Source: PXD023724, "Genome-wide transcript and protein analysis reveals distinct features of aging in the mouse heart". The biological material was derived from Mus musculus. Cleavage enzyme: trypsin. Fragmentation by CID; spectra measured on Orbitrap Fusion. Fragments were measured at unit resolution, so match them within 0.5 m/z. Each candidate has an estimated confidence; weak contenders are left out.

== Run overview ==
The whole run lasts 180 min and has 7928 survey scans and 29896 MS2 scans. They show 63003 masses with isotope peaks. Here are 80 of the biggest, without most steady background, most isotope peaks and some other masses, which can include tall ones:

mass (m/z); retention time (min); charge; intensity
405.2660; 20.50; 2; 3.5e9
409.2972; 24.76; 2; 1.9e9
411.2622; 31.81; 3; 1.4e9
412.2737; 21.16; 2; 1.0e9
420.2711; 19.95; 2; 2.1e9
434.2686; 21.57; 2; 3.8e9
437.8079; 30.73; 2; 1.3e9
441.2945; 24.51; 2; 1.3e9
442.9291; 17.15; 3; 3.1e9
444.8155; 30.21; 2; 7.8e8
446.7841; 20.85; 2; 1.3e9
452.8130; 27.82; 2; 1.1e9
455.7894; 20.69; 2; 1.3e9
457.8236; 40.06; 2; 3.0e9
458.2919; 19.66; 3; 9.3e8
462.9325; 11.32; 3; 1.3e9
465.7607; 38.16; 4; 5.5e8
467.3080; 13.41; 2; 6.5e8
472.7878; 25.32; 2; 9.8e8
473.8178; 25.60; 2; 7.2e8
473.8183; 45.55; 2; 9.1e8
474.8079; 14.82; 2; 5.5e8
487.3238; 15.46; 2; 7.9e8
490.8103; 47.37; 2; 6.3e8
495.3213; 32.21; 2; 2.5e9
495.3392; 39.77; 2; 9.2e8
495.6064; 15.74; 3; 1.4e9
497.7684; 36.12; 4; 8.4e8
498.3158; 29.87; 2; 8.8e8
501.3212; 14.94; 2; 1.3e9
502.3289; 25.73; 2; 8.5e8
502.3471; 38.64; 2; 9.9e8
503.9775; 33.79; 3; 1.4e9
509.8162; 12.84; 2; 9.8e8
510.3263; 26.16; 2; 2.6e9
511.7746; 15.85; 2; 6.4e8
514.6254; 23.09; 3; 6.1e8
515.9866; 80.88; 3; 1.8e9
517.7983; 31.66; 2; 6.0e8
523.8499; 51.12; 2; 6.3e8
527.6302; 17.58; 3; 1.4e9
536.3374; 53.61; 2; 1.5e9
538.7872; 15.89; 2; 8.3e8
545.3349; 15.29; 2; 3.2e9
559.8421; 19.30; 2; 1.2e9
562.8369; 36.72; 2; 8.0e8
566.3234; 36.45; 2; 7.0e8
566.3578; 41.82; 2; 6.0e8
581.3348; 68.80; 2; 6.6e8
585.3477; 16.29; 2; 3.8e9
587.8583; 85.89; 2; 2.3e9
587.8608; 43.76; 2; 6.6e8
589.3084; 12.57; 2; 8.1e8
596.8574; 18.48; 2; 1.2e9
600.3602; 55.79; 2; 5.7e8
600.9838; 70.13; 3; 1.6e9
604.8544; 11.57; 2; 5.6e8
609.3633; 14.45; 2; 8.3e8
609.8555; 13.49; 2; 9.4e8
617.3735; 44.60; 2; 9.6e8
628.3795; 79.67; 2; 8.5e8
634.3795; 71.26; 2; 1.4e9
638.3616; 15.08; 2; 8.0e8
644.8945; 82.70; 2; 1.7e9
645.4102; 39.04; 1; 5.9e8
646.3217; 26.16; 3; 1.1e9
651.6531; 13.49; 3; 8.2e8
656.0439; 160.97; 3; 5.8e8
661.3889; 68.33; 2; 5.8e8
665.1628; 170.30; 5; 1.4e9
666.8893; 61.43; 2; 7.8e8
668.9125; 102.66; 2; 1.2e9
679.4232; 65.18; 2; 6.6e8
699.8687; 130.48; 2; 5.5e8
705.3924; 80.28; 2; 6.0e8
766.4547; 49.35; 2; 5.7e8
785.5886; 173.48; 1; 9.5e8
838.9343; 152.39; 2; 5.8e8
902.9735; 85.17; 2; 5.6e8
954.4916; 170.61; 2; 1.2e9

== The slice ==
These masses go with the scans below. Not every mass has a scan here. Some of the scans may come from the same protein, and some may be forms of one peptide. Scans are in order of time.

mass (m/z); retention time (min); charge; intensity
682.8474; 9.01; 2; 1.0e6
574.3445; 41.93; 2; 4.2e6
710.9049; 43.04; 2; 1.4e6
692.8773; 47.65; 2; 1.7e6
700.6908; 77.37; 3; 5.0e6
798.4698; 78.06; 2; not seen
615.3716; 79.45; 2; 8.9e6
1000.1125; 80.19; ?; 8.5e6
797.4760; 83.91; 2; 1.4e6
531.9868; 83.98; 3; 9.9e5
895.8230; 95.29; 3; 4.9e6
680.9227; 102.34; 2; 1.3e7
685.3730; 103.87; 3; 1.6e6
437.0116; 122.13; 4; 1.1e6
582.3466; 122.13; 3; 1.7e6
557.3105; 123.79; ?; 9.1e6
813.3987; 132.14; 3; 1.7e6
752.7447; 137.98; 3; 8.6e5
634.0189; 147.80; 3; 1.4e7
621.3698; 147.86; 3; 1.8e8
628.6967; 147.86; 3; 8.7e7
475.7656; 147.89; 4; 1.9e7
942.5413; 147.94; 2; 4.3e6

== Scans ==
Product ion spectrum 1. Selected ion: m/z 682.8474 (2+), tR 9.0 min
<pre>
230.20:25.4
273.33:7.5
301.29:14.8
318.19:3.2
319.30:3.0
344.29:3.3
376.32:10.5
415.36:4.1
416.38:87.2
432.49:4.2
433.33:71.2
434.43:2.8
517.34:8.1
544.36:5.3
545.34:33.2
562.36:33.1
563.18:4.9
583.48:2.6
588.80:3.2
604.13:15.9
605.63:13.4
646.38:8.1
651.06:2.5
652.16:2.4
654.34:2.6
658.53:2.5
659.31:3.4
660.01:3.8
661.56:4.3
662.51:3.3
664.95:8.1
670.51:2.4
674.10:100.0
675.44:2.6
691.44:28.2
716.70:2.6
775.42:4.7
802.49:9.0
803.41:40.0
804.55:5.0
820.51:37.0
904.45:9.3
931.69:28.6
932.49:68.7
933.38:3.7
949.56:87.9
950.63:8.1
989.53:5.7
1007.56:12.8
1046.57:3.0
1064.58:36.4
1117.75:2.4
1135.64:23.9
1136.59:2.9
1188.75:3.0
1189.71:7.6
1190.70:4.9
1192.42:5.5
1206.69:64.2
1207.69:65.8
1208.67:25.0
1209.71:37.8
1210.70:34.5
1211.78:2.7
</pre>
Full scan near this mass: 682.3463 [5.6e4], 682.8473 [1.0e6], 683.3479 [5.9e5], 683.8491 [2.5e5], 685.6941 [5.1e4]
Ranked matches:
* (tmt)-ADEEEEGK(tmt), 0.99
From: Protein phosphatase 1 regulatory subunit 12A (Ppp1r12a, Q9DBR7)
Fragment matches:
precursor-H2O++: 674.10
y6: 949.56
b2: 416.38
y2: 433.33
b6: 932.49
b5: 803.41
y5: 820.51
y7: 1064.58
b3: 545.34
y3: 562.36
y4: 691.44
b1: 301.29
y1: 376.32
a6: 904.45
y5-H2O: 802.49
y6 M+1: 950.63
a3: 517.34
a4: 646.38
a1: 273.33
b7: 989.53
y3-H2O: 544.36
b5 M+1: 804.55
y3 M+1: 563.18
a5: 775.42
y2-H2O: 415.36
b6 M+1: 933.38
y7-H2O: 1046.57
y2 M+1: 434.43

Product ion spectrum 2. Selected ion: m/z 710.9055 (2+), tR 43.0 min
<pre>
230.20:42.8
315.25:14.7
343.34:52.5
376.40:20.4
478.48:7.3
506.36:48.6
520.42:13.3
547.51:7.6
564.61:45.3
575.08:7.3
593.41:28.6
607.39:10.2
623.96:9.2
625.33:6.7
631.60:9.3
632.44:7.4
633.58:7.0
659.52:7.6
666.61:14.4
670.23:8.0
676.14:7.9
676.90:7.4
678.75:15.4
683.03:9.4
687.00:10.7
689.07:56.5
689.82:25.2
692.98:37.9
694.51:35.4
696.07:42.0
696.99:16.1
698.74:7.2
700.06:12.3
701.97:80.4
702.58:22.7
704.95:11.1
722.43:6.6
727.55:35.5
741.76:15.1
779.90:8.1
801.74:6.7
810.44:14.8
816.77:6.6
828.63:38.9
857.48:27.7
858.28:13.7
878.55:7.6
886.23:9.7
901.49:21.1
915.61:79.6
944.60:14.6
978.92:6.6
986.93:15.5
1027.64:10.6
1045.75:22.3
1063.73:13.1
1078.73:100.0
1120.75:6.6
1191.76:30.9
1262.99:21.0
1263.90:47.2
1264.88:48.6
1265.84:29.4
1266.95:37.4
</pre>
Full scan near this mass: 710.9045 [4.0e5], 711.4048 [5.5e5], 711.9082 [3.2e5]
Ranked matches:
* (tmt)-LYSTYSTK(tmt), 0.99
From: Phosphatidylinositol-glycan-specific phospholipase D (Gpld1, O70362)
Fragment matches:
y7: 1078.73
precursor-H2O++: 701.97
y6: 915.61
b1: 343.34
b2: 506.36
y3: 564.61
y5: 828.63
y4: 727.55
b4: 694.51
b3: 593.41
b5: 857.48
b7: 1045.75
y1: 376.40
a1: 315.25
b6: 944.60
b5 M+1: 858.28
b7-H2O: 1027.64
y3-NH3: 547.51
a2: 478.48

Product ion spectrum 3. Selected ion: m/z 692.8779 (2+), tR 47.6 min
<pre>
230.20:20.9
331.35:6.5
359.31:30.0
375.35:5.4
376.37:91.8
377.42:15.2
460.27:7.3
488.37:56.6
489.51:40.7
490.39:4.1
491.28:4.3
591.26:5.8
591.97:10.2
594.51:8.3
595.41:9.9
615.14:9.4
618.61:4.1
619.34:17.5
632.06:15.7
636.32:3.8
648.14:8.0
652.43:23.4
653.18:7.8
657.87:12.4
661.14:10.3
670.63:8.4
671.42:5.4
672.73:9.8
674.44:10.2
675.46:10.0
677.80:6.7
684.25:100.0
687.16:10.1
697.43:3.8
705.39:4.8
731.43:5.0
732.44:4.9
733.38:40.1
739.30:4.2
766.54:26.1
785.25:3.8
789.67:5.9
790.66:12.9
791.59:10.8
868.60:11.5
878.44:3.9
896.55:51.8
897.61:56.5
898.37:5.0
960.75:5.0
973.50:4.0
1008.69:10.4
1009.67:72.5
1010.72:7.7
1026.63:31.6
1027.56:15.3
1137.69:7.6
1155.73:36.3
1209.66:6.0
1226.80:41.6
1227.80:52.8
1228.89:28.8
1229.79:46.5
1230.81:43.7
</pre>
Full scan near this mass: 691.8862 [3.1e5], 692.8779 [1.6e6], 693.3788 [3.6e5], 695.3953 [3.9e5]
Ranked matches:
* (tmt)-EEMNYIK(tmt), 0.99
From: Myocardial zonula adherens protein (Myzap, Q3UIJ9)
Fragment matches:
precursor-H2O++: 684.25
y1: 376.37
b6: 1009.67
b2: 488.37
y5: 897.61
b5: 896.55
b4: 733.38
y6: 1026.63
b1: 359.31
y4: 766.54
y3: 652.43
b3: 619.34
y6 M+1: 1027.56
y1 M+1: 377.42
y6-H2O: 1008.69
b6 M+1: 1010.72
a2: 460.27
a1: 331.35
a3: 591.26
a4: 705.39
b5-H2O: 878.44

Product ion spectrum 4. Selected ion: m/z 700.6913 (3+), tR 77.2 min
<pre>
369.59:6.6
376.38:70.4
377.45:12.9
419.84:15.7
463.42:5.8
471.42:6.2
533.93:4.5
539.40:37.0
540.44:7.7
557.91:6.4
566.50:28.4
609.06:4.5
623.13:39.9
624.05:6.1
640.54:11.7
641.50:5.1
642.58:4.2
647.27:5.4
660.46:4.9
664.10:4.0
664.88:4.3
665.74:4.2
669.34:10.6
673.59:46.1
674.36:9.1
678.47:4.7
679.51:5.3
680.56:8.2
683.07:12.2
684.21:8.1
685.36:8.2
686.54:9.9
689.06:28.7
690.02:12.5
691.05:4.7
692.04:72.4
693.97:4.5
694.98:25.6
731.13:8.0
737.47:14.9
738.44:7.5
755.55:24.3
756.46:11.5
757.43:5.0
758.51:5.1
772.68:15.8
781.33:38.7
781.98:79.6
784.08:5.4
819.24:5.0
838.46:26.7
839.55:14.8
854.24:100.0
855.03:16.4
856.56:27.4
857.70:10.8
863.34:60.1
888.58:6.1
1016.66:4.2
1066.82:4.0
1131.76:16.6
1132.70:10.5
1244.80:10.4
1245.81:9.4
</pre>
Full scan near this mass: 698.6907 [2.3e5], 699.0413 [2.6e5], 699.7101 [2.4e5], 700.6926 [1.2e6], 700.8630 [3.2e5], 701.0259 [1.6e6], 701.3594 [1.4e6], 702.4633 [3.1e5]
Ranked matches:
* (tmt)-QIGGDGMQDITDTYK(tmt), 0.99
From: Coagulation factor XIII A chain (F13a1, Q8BH61)
Fragment matches:
b14-H2O++: 854.24
y10-H2O++: 692.04
y1: 376.38
b14++: 863.34
b11++: 673.59
b10++: 623.13
b13++: 781.33
y2: 539.40
b9++: 566.50
y5: 856.56
y5-H2O: 838.46
precursor-H2O+++: 694.98
y4: 755.55
b9: 1131.76
b13-H2O++: 772.68
y4-H2O: 737.47
y1 M+1: 377.45
y3: 640.54
y4 M+1: 756.46
y5 M+1: 857.70
b9 M+1: 1132.70
b10: 1244.80
b10 M+1: 1245.81
b12++: 731.13
y2 M+1: 540.44
y4-H2O M+1: 738.44
b2: 471.42
b7: 888.58
y3 M+1: 641.50
y11++: 758.51
y7-H2O++: 533.93
b8: 1016.66

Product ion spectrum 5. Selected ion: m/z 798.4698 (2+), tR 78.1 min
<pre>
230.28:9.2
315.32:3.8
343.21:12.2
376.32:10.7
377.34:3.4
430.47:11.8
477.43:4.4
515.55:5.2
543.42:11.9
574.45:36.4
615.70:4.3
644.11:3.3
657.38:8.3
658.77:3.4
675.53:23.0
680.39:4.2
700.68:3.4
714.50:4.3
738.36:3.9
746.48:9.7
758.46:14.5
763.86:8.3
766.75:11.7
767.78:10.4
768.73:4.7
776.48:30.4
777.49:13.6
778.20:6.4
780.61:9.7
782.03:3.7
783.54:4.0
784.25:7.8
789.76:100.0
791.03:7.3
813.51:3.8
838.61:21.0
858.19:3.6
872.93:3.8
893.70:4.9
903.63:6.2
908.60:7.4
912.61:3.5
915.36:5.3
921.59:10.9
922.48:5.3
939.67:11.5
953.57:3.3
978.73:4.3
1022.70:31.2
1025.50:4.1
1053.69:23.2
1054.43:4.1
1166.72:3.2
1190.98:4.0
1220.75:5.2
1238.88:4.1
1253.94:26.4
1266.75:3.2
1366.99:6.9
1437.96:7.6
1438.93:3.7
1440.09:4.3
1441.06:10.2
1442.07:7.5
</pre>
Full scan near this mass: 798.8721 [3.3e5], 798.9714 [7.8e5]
Ranked matches:
* (tmt)-ISLNTYTPTK(tmt), 0.99
From: Inositol hexakisphosphate and diphosphoinositol-pentakisphosphate kinase 2 (Ppip5k2, Q6ZQB6)
Fragment matches:
precursor-H2O++: 789.76
y3: 574.45
b7: 1022.70
y9: 1253.94
y7: 1053.69
y4: 675.53
y5: 838.61
b5: 758.46
b1: 343.21
b3: 543.42
b2: 430.47
y6: 939.67
b6: 921.59
y1: 376.32
b4: 657.38
b6-H2O: 903.63
b6 M+1: 922.48
b9: 1220.75
a3: 515.55
a6: 893.70
y2: 477.43
a1: 315.32
y1 M+1: 377.34
y8: 1166.72

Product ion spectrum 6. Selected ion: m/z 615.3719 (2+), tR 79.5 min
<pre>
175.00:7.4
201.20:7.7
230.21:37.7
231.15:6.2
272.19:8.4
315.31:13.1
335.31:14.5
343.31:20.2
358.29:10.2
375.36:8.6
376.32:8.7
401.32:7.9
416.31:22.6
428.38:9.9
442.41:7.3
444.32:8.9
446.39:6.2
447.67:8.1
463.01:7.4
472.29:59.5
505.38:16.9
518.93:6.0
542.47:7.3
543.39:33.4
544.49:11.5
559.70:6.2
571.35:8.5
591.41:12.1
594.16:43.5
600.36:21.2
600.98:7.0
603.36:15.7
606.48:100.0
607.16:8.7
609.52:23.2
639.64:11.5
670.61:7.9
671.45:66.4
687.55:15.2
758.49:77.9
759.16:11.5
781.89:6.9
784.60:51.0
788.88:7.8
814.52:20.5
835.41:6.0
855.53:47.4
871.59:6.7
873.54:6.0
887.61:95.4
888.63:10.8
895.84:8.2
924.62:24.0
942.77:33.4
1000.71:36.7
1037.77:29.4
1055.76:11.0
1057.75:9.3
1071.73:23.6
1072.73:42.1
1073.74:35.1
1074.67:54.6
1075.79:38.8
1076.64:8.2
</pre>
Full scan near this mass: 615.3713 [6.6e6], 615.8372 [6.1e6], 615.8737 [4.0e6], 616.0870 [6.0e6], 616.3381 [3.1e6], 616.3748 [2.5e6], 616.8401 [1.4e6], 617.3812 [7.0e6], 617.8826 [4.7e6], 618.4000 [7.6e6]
Ranked matches:
* (tmt)-LEAQLASLR, 0.99
From: SUN domain-containing protein 2 (Sun2, Q8BJS4)
Fragment matches:
precursor-H2O++: 606.48
y8: 887.61
y7: 758.49
b4: 671.45
b2: 472.29
b5: 784.60
b6: 855.53
b3: 543.39
b8-H2O: 1037.77
b7-H2O: 924.62
b1: 343.31
y6: 687.55
y6-H2O++: 335.31
a1: 315.31
b3 M+1: 544.49
b8: 1055.76
y8 M+1: 888.63
y3-NH3: 358.29
a2: 444.32
y3: 375.36
y5-NH3: 542.47
y4: 446.39

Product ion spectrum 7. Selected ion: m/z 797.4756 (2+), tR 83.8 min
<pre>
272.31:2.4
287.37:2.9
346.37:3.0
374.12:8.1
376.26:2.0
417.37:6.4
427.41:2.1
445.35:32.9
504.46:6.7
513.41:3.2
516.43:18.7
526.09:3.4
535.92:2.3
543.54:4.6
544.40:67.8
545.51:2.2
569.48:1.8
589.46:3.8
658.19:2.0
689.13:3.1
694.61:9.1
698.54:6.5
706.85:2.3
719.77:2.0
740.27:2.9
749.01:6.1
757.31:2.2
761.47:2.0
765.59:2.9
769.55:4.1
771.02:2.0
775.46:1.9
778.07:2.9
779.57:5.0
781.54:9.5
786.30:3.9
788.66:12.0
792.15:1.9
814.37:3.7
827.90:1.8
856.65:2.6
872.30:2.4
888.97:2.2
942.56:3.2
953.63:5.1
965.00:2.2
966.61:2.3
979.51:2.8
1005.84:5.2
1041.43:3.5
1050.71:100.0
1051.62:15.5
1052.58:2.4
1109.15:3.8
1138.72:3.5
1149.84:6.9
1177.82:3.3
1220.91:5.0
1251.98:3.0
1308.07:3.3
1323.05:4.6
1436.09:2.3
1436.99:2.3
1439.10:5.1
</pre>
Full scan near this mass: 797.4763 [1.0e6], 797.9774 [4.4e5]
Ranked matches:
* (tmt)-GSAVPPSTVLLAPR, 0.99
From: Desmoglein-2 (Dsg2, O55111)
Fragment matches:
y10: 1050.71
b4: 544.40
b3: 445.35
a4: 516.43
y10 M+1: 1051.62
precursor-H2O++: 788.66
b2: 374.12
y11: 1149.84
a3: 417.37
y9: 953.63
y12: 1220.91
y7: 769.55
b10: 1138.72
a2: 346.37
b1: 287.37
y8: 856.65
y2: 272.31
b4 M+1: 545.51
b3-H2O: 427.41
y5: 569.48

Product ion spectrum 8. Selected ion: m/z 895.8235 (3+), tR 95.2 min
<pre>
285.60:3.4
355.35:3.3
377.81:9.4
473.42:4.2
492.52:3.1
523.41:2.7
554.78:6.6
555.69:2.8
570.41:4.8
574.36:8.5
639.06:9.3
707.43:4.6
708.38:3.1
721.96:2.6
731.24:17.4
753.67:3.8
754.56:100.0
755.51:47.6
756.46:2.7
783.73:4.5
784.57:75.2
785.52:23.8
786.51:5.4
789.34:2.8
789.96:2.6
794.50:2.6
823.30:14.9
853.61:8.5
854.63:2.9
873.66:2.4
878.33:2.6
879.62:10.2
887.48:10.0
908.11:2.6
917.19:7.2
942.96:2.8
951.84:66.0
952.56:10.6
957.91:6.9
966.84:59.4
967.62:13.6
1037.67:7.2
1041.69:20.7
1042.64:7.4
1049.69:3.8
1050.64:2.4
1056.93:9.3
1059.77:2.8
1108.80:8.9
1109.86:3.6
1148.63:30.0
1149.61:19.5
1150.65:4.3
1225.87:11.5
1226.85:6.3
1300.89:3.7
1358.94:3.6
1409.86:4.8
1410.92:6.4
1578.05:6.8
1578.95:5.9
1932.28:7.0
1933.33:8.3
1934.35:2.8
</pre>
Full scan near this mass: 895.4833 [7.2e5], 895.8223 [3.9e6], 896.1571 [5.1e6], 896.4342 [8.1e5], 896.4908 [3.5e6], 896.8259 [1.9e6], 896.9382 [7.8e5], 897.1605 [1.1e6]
Ranked matches:
* (tmt)-VSSAPIPC(cam)PSPSPAPSAVPSPPK(tmt), 0.90
From: BAG family molecular chaperone regulator 3 (Bag3, Q9JLV1)
Fragment matches:
y5: 754.56
b6: 784.57
y17++: 951.84
b18++: 966.84
y5 M+1: 755.51
b6 M+1: 785.52
b8: 1041.69
y13++: 731.24
y15++: 823.30
b10: 1225.87
y5++: 377.81
y11++: 639.06
y19++: 1056.93
y9: 1108.80
y6: 853.61
b4: 574.36
b8 M+1: 1042.64
b17++: 917.19
b14: 1578.05
b10 M+1: 1226.85
b14 M+1: 1578.95
y3: 570.41
b12: 1409.86
y2: 473.42
b20-H2O++: 1049.69
y9 M+1: 1109.86
y6 M+1: 854.63
b17-H2O++: 908.11
y13-H2O++: 721.96

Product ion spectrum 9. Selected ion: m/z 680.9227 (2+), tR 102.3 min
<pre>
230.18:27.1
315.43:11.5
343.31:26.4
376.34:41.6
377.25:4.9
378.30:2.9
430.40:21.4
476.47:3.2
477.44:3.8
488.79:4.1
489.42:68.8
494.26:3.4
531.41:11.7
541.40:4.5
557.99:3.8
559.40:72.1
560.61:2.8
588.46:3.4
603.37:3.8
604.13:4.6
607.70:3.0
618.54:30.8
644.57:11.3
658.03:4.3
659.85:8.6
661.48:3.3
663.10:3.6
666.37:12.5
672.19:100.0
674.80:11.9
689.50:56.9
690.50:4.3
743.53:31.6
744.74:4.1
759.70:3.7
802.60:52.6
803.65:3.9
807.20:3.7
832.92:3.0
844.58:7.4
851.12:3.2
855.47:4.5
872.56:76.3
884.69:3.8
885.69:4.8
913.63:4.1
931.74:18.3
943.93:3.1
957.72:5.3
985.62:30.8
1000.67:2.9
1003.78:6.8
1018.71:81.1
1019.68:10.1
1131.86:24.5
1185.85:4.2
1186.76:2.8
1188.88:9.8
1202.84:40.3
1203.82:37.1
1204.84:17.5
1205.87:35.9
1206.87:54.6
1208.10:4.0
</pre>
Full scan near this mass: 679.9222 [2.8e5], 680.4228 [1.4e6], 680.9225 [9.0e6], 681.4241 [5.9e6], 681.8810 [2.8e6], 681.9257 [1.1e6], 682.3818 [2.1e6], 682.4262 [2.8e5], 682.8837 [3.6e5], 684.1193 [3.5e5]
Ranked matches:
* (tmt)-LSEIAELK(tmt), 0.99
From: Spectrin alpha chain, erythrocytic 1 (Spta1, P08032)
Fragment matches:
precursor-H2O++: 672.19
y7: 1018.71
b6: 872.56
b3: 559.40
y2: 489.42
y4: 689.50
y5: 802.60
y1: 376.34
b5: 743.53
b7: 985.62
y3: 618.54
b1: 343.31
b2: 430.40
y6: 931.74
a3: 531.41
a1: 315.43
a4: 644.57
y7 M+1: 1019.68
a6: 844.58
a7: 957.72
y1 M+1: 377.25
b3-H2O: 541.40
y4 M+1: 690.50
y6-H2O: 913.63
y5 M+1: 803.65
y7-H2O: 1000.67

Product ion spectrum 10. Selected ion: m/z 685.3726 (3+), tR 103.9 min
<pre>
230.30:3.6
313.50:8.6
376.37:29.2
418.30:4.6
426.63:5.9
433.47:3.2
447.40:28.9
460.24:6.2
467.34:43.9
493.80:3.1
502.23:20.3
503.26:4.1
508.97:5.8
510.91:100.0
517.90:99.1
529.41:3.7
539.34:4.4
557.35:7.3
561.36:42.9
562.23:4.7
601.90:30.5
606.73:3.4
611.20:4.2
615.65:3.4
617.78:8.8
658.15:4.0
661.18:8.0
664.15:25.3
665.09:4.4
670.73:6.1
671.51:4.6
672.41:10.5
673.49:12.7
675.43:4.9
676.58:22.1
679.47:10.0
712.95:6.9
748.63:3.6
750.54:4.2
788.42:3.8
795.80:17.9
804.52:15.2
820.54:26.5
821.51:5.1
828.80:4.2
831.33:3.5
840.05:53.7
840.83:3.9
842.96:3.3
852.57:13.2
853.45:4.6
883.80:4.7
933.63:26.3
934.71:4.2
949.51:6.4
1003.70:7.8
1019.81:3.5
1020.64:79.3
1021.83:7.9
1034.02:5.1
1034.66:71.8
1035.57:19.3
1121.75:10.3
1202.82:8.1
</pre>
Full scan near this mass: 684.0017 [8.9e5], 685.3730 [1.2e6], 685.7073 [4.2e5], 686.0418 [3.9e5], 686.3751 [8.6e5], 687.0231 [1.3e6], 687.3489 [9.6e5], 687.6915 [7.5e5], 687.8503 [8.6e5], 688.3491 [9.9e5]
Ranked matches:
* (tmt)-GSFPAMITPAYQNAK(tmt), 0.99
From: Nebulin-related-anchoring protein (Nrap, Q80XB4)
Fragment matches:
y7++: 510.91
b8++: 517.90
y7: 1020.64
b8: 1034.66
b14++: 840.05
b7++: 467.34
y3 or y8++: 561.36
b10++: 601.90
y1: 376.37
y2: 447.40
b6: 820.54
b7: 933.63
b8 M+1: 1035.57
b13++: 804.52
y5: 852.57
y4-NH3 or b5-NH3: 672.41
y8: 1121.75
precursor-H2O+++: 679.47
y9++: 617.78
b10: 1202.82
y7 M+1: 1021.83
b9-H2O++: 557.35
b8-H2O++: 508.97
b6 M+1: 821.51
y5 M+1: 853.45
b7 M+1: 934.71

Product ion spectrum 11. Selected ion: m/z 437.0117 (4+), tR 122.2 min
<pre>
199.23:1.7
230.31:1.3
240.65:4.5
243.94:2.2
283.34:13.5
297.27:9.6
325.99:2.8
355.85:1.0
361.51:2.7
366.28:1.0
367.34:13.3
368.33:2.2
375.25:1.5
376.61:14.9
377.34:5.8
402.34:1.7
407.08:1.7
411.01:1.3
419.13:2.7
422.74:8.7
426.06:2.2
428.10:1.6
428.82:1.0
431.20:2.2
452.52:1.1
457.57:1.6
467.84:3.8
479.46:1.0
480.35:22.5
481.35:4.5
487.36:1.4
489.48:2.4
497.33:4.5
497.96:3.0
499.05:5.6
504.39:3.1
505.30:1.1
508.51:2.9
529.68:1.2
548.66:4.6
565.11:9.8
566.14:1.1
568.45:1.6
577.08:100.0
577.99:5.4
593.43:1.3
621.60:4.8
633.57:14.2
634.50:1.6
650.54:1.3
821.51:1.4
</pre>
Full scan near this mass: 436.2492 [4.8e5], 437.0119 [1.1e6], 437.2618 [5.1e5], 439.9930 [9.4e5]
Ranked matches:
* (tmt)-HLLGVEDLLQK(tmt) with a sodium ion in place of a proton (+21.982 Da); the site is not settled, 0.90
From: Spectrin beta chain, non-erythrocytic 1 (Sptbn1, Q62261)
Fragment matches:
y8++: 577.08
b2: 480.35
y1: 376.61
y9++: 633.57
b1: 367.34
b8++: 565.11
b3++: 297.27
y6++: 499.05
b9++: 621.60
y7++: 548.66
b2 M+1: 481.35
y2: 504.39
b7++: 508.51
b4++: 325.99
b1 M+1: 368.33
y2 M+1: 505.30

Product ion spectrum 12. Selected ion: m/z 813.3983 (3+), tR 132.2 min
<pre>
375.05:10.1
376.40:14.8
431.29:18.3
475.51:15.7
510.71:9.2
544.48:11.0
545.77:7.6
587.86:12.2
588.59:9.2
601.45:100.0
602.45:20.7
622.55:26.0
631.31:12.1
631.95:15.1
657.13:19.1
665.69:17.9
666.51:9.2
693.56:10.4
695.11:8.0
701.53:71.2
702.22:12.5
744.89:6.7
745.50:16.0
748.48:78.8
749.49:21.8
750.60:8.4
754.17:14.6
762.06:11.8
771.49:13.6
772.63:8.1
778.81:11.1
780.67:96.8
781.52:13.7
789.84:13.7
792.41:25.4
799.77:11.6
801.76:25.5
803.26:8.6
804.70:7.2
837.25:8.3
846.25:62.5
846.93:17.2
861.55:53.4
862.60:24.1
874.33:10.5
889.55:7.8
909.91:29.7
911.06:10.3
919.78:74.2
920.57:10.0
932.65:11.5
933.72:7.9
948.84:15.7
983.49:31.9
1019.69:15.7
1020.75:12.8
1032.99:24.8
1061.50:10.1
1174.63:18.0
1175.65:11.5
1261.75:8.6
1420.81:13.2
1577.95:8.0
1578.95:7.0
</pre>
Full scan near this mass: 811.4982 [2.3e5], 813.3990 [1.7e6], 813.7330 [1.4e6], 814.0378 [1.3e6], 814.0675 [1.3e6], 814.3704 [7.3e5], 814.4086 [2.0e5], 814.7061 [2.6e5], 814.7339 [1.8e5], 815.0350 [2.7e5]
Ranked matches:
* (tmt)-YFDSFGDLSSASAIM(ox)GN(-nh3)AK(tmt), 0.70
* another sequence or form, 0.30
From: Hemoglobin subunit beta-1 (Hbb-b1, P02088) (or a close relative), if the peptide is right
Fragment matches:
y4: 601.45
b13-H2O++: 780.67
y5: 748.48
b15++: 919.78
b11-H2O++: 701.53
b14++: 846.25
y6: 861.55
b9-H2O++: 622.55
y6 M+1: 862.60
y5 M+1: 749.49
y4 M+1: 602.45
y6++: 431.29
b8: 1174.63
y8: 1019.69
y1: 376.40
b12++: 754.17
y8 M+1: 1020.75
b9++: 631.31
b8 M+1: 1175.65
y7: 932.65
y3: 544.48
y5++: 375.05
b7: 1061.50
b9: 1261.75
b13: 1577.95
y7 M+1: 933.72
b5: 889.55
y9++: 545.77
b13 M+1: 1578.95
b12-H2O++: 744.89

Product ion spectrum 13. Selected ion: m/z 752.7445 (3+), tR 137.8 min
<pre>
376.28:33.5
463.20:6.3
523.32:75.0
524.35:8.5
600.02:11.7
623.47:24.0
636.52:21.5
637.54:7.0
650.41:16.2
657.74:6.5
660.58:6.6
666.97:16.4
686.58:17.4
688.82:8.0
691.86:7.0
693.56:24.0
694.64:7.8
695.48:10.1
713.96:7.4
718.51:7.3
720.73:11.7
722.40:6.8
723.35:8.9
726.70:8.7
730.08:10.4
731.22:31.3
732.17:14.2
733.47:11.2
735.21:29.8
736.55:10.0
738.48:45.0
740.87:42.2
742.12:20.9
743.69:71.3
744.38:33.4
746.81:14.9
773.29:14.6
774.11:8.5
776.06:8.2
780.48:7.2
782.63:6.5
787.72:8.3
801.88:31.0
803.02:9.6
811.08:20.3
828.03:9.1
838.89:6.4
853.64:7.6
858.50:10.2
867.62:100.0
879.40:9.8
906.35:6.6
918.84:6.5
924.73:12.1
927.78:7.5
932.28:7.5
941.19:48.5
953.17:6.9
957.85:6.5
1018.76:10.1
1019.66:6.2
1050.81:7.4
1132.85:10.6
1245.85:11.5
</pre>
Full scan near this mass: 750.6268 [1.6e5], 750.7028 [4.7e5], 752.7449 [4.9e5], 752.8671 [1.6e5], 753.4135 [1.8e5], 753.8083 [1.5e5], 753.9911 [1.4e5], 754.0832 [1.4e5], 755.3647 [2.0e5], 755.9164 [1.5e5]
Ranked matches:
* (tmt)-MLENQSSLLSGSSGIFK(tmt), 0.99
From: Monocarboxylate transporter 10 (Slc16a10, Q3U9N9)
Fragment matches:
y6: 867.62
y2: 523.32
b16++: 941.19
y1: 376.28
b14-H2O++: 801.88
b9++: 623.47
y4: 693.56
y3: 636.52
b14++: 811.08
b11-H2O++: 686.58
b10++: 666.97
y7: 924.73
b9: 1245.85
b8: 1132.85
b12-H2O++: 730.08
b15-H2O++: 858.50
b11++: 695.48
y2 M+1: 524.35
y4 M+1: 694.64
y5: 780.48
y3 M+1: 637.54
b13++: 782.63

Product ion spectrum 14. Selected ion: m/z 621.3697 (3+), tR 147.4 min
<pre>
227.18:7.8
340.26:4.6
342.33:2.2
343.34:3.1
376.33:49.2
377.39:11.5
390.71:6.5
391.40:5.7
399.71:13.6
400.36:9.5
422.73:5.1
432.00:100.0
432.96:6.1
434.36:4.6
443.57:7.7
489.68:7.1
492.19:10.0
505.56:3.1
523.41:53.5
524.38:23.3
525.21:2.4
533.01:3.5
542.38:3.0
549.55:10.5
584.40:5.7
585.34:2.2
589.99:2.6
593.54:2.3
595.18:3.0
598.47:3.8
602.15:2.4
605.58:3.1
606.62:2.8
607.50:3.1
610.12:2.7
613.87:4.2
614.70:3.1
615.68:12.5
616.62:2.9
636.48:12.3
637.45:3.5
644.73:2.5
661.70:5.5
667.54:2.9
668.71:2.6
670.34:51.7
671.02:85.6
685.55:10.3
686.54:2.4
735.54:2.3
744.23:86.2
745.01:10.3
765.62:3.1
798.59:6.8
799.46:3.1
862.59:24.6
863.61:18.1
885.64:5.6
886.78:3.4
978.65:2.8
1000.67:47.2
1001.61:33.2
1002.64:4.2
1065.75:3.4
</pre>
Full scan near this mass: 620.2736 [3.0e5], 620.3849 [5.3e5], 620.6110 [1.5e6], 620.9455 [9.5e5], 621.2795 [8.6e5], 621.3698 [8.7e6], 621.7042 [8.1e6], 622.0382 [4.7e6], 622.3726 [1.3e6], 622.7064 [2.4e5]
Ranked matches:
* (tmt)-IVAATLSDPELFK(tmt), 0.99
From: Aspartate aminotransferase, cytoplasmic (Got1, P05201)
Fragment matches:
y5++: 432.00
b12++: 744.23
y2: 523.41
b11++: 670.34
y1: 376.33
b8: 1000.67
b8 M+1: 1001.61
y5: 862.59
y2 M+1: 524.38
b6++: 399.71
precursor-H2O+++: 615.68
y3: 636.48
y1 M+1: 377.39
b9++: 549.55
b5: 685.55
b6: 798.59
b4: 584.40
b7: 885.64
b10++: 613.87
y3 M+1: 637.45
y7++: 533.01
b7 M+1: 886.78
b6 M+1: 799.46
y4: 765.62
b1: 343.34
b5-H2O: 667.54
b5 M+1: 686.54
b4 M+1: 585.34

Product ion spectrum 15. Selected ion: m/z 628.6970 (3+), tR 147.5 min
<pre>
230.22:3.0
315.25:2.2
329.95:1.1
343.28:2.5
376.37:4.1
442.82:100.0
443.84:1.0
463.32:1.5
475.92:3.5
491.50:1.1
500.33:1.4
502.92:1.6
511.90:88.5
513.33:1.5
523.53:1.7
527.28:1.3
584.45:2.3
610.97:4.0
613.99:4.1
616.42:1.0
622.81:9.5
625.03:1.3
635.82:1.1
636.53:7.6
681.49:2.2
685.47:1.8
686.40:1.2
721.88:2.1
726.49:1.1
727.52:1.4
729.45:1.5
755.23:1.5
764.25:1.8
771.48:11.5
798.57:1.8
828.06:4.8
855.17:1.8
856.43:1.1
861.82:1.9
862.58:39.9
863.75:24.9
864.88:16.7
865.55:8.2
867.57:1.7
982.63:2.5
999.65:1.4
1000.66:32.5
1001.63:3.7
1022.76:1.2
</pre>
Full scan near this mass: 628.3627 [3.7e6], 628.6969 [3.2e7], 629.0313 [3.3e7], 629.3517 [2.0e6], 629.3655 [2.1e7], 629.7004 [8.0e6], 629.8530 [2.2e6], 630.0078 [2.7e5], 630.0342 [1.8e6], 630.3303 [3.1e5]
Against scan 14, this peptide measures about 21.98 Da heavier. Recurring here: that scan's b1, b4, b6, y1, y3 and y5. Moved by the same mass, divided by the ion's charge: that scan's b11++ to 681.49.
Ranked matches:
* (tmt)-IVAATLSDPELFK(tmt), carrying a sodium ion in place of a proton (+21.982 Da) at an undetermined site, 0.90
From: Aspartate aminotransferase, cytoplasmic (Got1, P05201)
Fragment matches:
b7++: 442.82
b8++: 511.90
y5: 862.58
y5 M+1: 863.75
y12++: 771.48
precursor-H2O+++: 622.81
y3: 636.53
y1: 376.37
y6-NH3: 982.63
b1: 343.28
b4: 584.45
a1: 315.25
b11++: 681.49
y11++: 721.88
b6: 798.57

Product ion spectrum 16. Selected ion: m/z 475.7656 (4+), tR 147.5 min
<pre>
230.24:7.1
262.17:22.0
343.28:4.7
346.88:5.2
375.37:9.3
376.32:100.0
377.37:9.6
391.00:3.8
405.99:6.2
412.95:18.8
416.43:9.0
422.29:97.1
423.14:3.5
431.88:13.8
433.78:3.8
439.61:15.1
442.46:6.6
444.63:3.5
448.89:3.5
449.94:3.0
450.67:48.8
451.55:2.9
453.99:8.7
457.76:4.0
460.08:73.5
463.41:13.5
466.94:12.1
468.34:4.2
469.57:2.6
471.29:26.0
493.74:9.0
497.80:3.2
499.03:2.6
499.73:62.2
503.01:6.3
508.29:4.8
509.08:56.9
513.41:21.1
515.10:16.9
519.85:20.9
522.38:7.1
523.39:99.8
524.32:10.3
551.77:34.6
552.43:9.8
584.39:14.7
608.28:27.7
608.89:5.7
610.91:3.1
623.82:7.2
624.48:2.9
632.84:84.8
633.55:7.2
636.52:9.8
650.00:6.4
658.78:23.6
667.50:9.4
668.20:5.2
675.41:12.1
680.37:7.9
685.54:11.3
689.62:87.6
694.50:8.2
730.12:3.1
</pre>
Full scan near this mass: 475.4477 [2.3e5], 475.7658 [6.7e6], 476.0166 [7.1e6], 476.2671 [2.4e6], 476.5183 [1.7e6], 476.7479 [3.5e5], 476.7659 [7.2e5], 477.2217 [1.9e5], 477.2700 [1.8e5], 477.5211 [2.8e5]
Compared with scan 14, the neutral mass is about 37.95 Da heavier. Shared peaks include scan 14's b1, b4, y1, y2, y3 and y5++. Shifted by that mass, divided by the ion's charge: scan 14's b10++ to 632.84, b11++ to 689.62, y7++ to 551.77.
Ranked matches:
* (tmt)-IVAATLSDPELFK(tmt) with a calcium ion in place of two protons (+37.947 Da); the site is not settled, 0.90
From: Aspartate aminotransferase, cytoplasmic (Got1, P05201)
Fragment matches:
y1: 376.32
y2: 523.39
b11++: 689.62
b10++: 632.84
y7++: 551.77
y8++: 608.28
precursor-H2O++++: 471.29
y9++: 658.78
y2++: 262.17
b3: 513.41
b8++: 519.85
b4: 584.39
y5++: 431.88
b5 or y10-H2O++: 685.54
y2 M+1: 524.32
y3: 636.52
y1 M+1: 377.37
b5-H2O: 667.50
y10++: 694.50
b2: 442.46
y6++: 508.29
b1: 343.28

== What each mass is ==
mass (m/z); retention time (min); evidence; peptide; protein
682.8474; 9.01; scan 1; (tmt)-ADEEEEGK(tmt); Ppp1r12a
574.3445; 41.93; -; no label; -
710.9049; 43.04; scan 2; (tmt)-LYSTYSTK(tmt); Gpld1
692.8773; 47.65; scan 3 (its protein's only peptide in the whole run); (tmt)-EEMNYIK(tmt); Myzap (rests on one peptide)
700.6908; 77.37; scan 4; (tmt)-QIGGDGMQDITDTYK(tmt); F13a1
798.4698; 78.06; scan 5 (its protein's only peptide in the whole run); (tmt)-ISLNTYTPTK(tmt); Ppip5k2 (rests on one peptide)
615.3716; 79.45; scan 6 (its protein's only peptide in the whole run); (tmt)-LEAQLASLR; Sun2 (rests on one peptide)
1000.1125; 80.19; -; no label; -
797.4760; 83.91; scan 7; (tmt)-GSAVPPSTVLLAPR; Dsg2
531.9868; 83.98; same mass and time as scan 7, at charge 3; (tmt)-GSAVPPSTVLLAPR; Dsg2
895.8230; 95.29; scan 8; (tmt)-VSSAPIPC(cam)PSPSPAPSAVPSPPK(tmt); Bag3
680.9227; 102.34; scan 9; (tmt)-LSEIAELK(tmt); Spta1
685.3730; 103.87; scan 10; (tmt)-GSFPAMITPAYQNAK(tmt); Nrap
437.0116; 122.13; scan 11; (tmt)-HLLGVEDLLQK(tmt) plus a sodium ion in place of a proton (+21.982 Da), site not determined; Sptbn1
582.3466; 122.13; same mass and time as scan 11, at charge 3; (tmt)-HLLGVEDLLQK(tmt) with a sodium ion in place of a proton (+21.982 Da); the site is not settled; Sptbn1
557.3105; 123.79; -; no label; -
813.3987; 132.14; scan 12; (tmt)-YFDSFGDLSSASAIM(ox)GN(-nh3)AK(tmt) (uncertain); Hbb-b1 (or a close relative), if the peptide is right
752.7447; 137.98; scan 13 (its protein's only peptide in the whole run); (tmt)-MLENQSSLLSGSSGIFK(tmt); Slc16a10 (rests on one peptide)
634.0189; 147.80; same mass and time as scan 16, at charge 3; (tmt)-IVAATLSDPELFK(tmt) plus a calcium ion in place of two protons (+37.947 Da), site not determined; Got1
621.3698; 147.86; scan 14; (tmt)-IVAATLSDPELFK(tmt); Got1
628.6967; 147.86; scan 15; (tmt)-IVAATLSDPELFK(tmt) with a sodium ion in place of a proton (+21.982 Da) (unlocalised); Got1
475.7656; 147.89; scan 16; (tmt)-IVAATLSDPELFK(tmt), carrying a calcium ion in place of two protons (+37.947 Da) at an undetermined site; Got1
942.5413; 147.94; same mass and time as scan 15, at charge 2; (tmt)-IVAATLSDPELFK(tmt) with a sodium ion in place of a proton (+21.982 Da); the site is not settled; Got1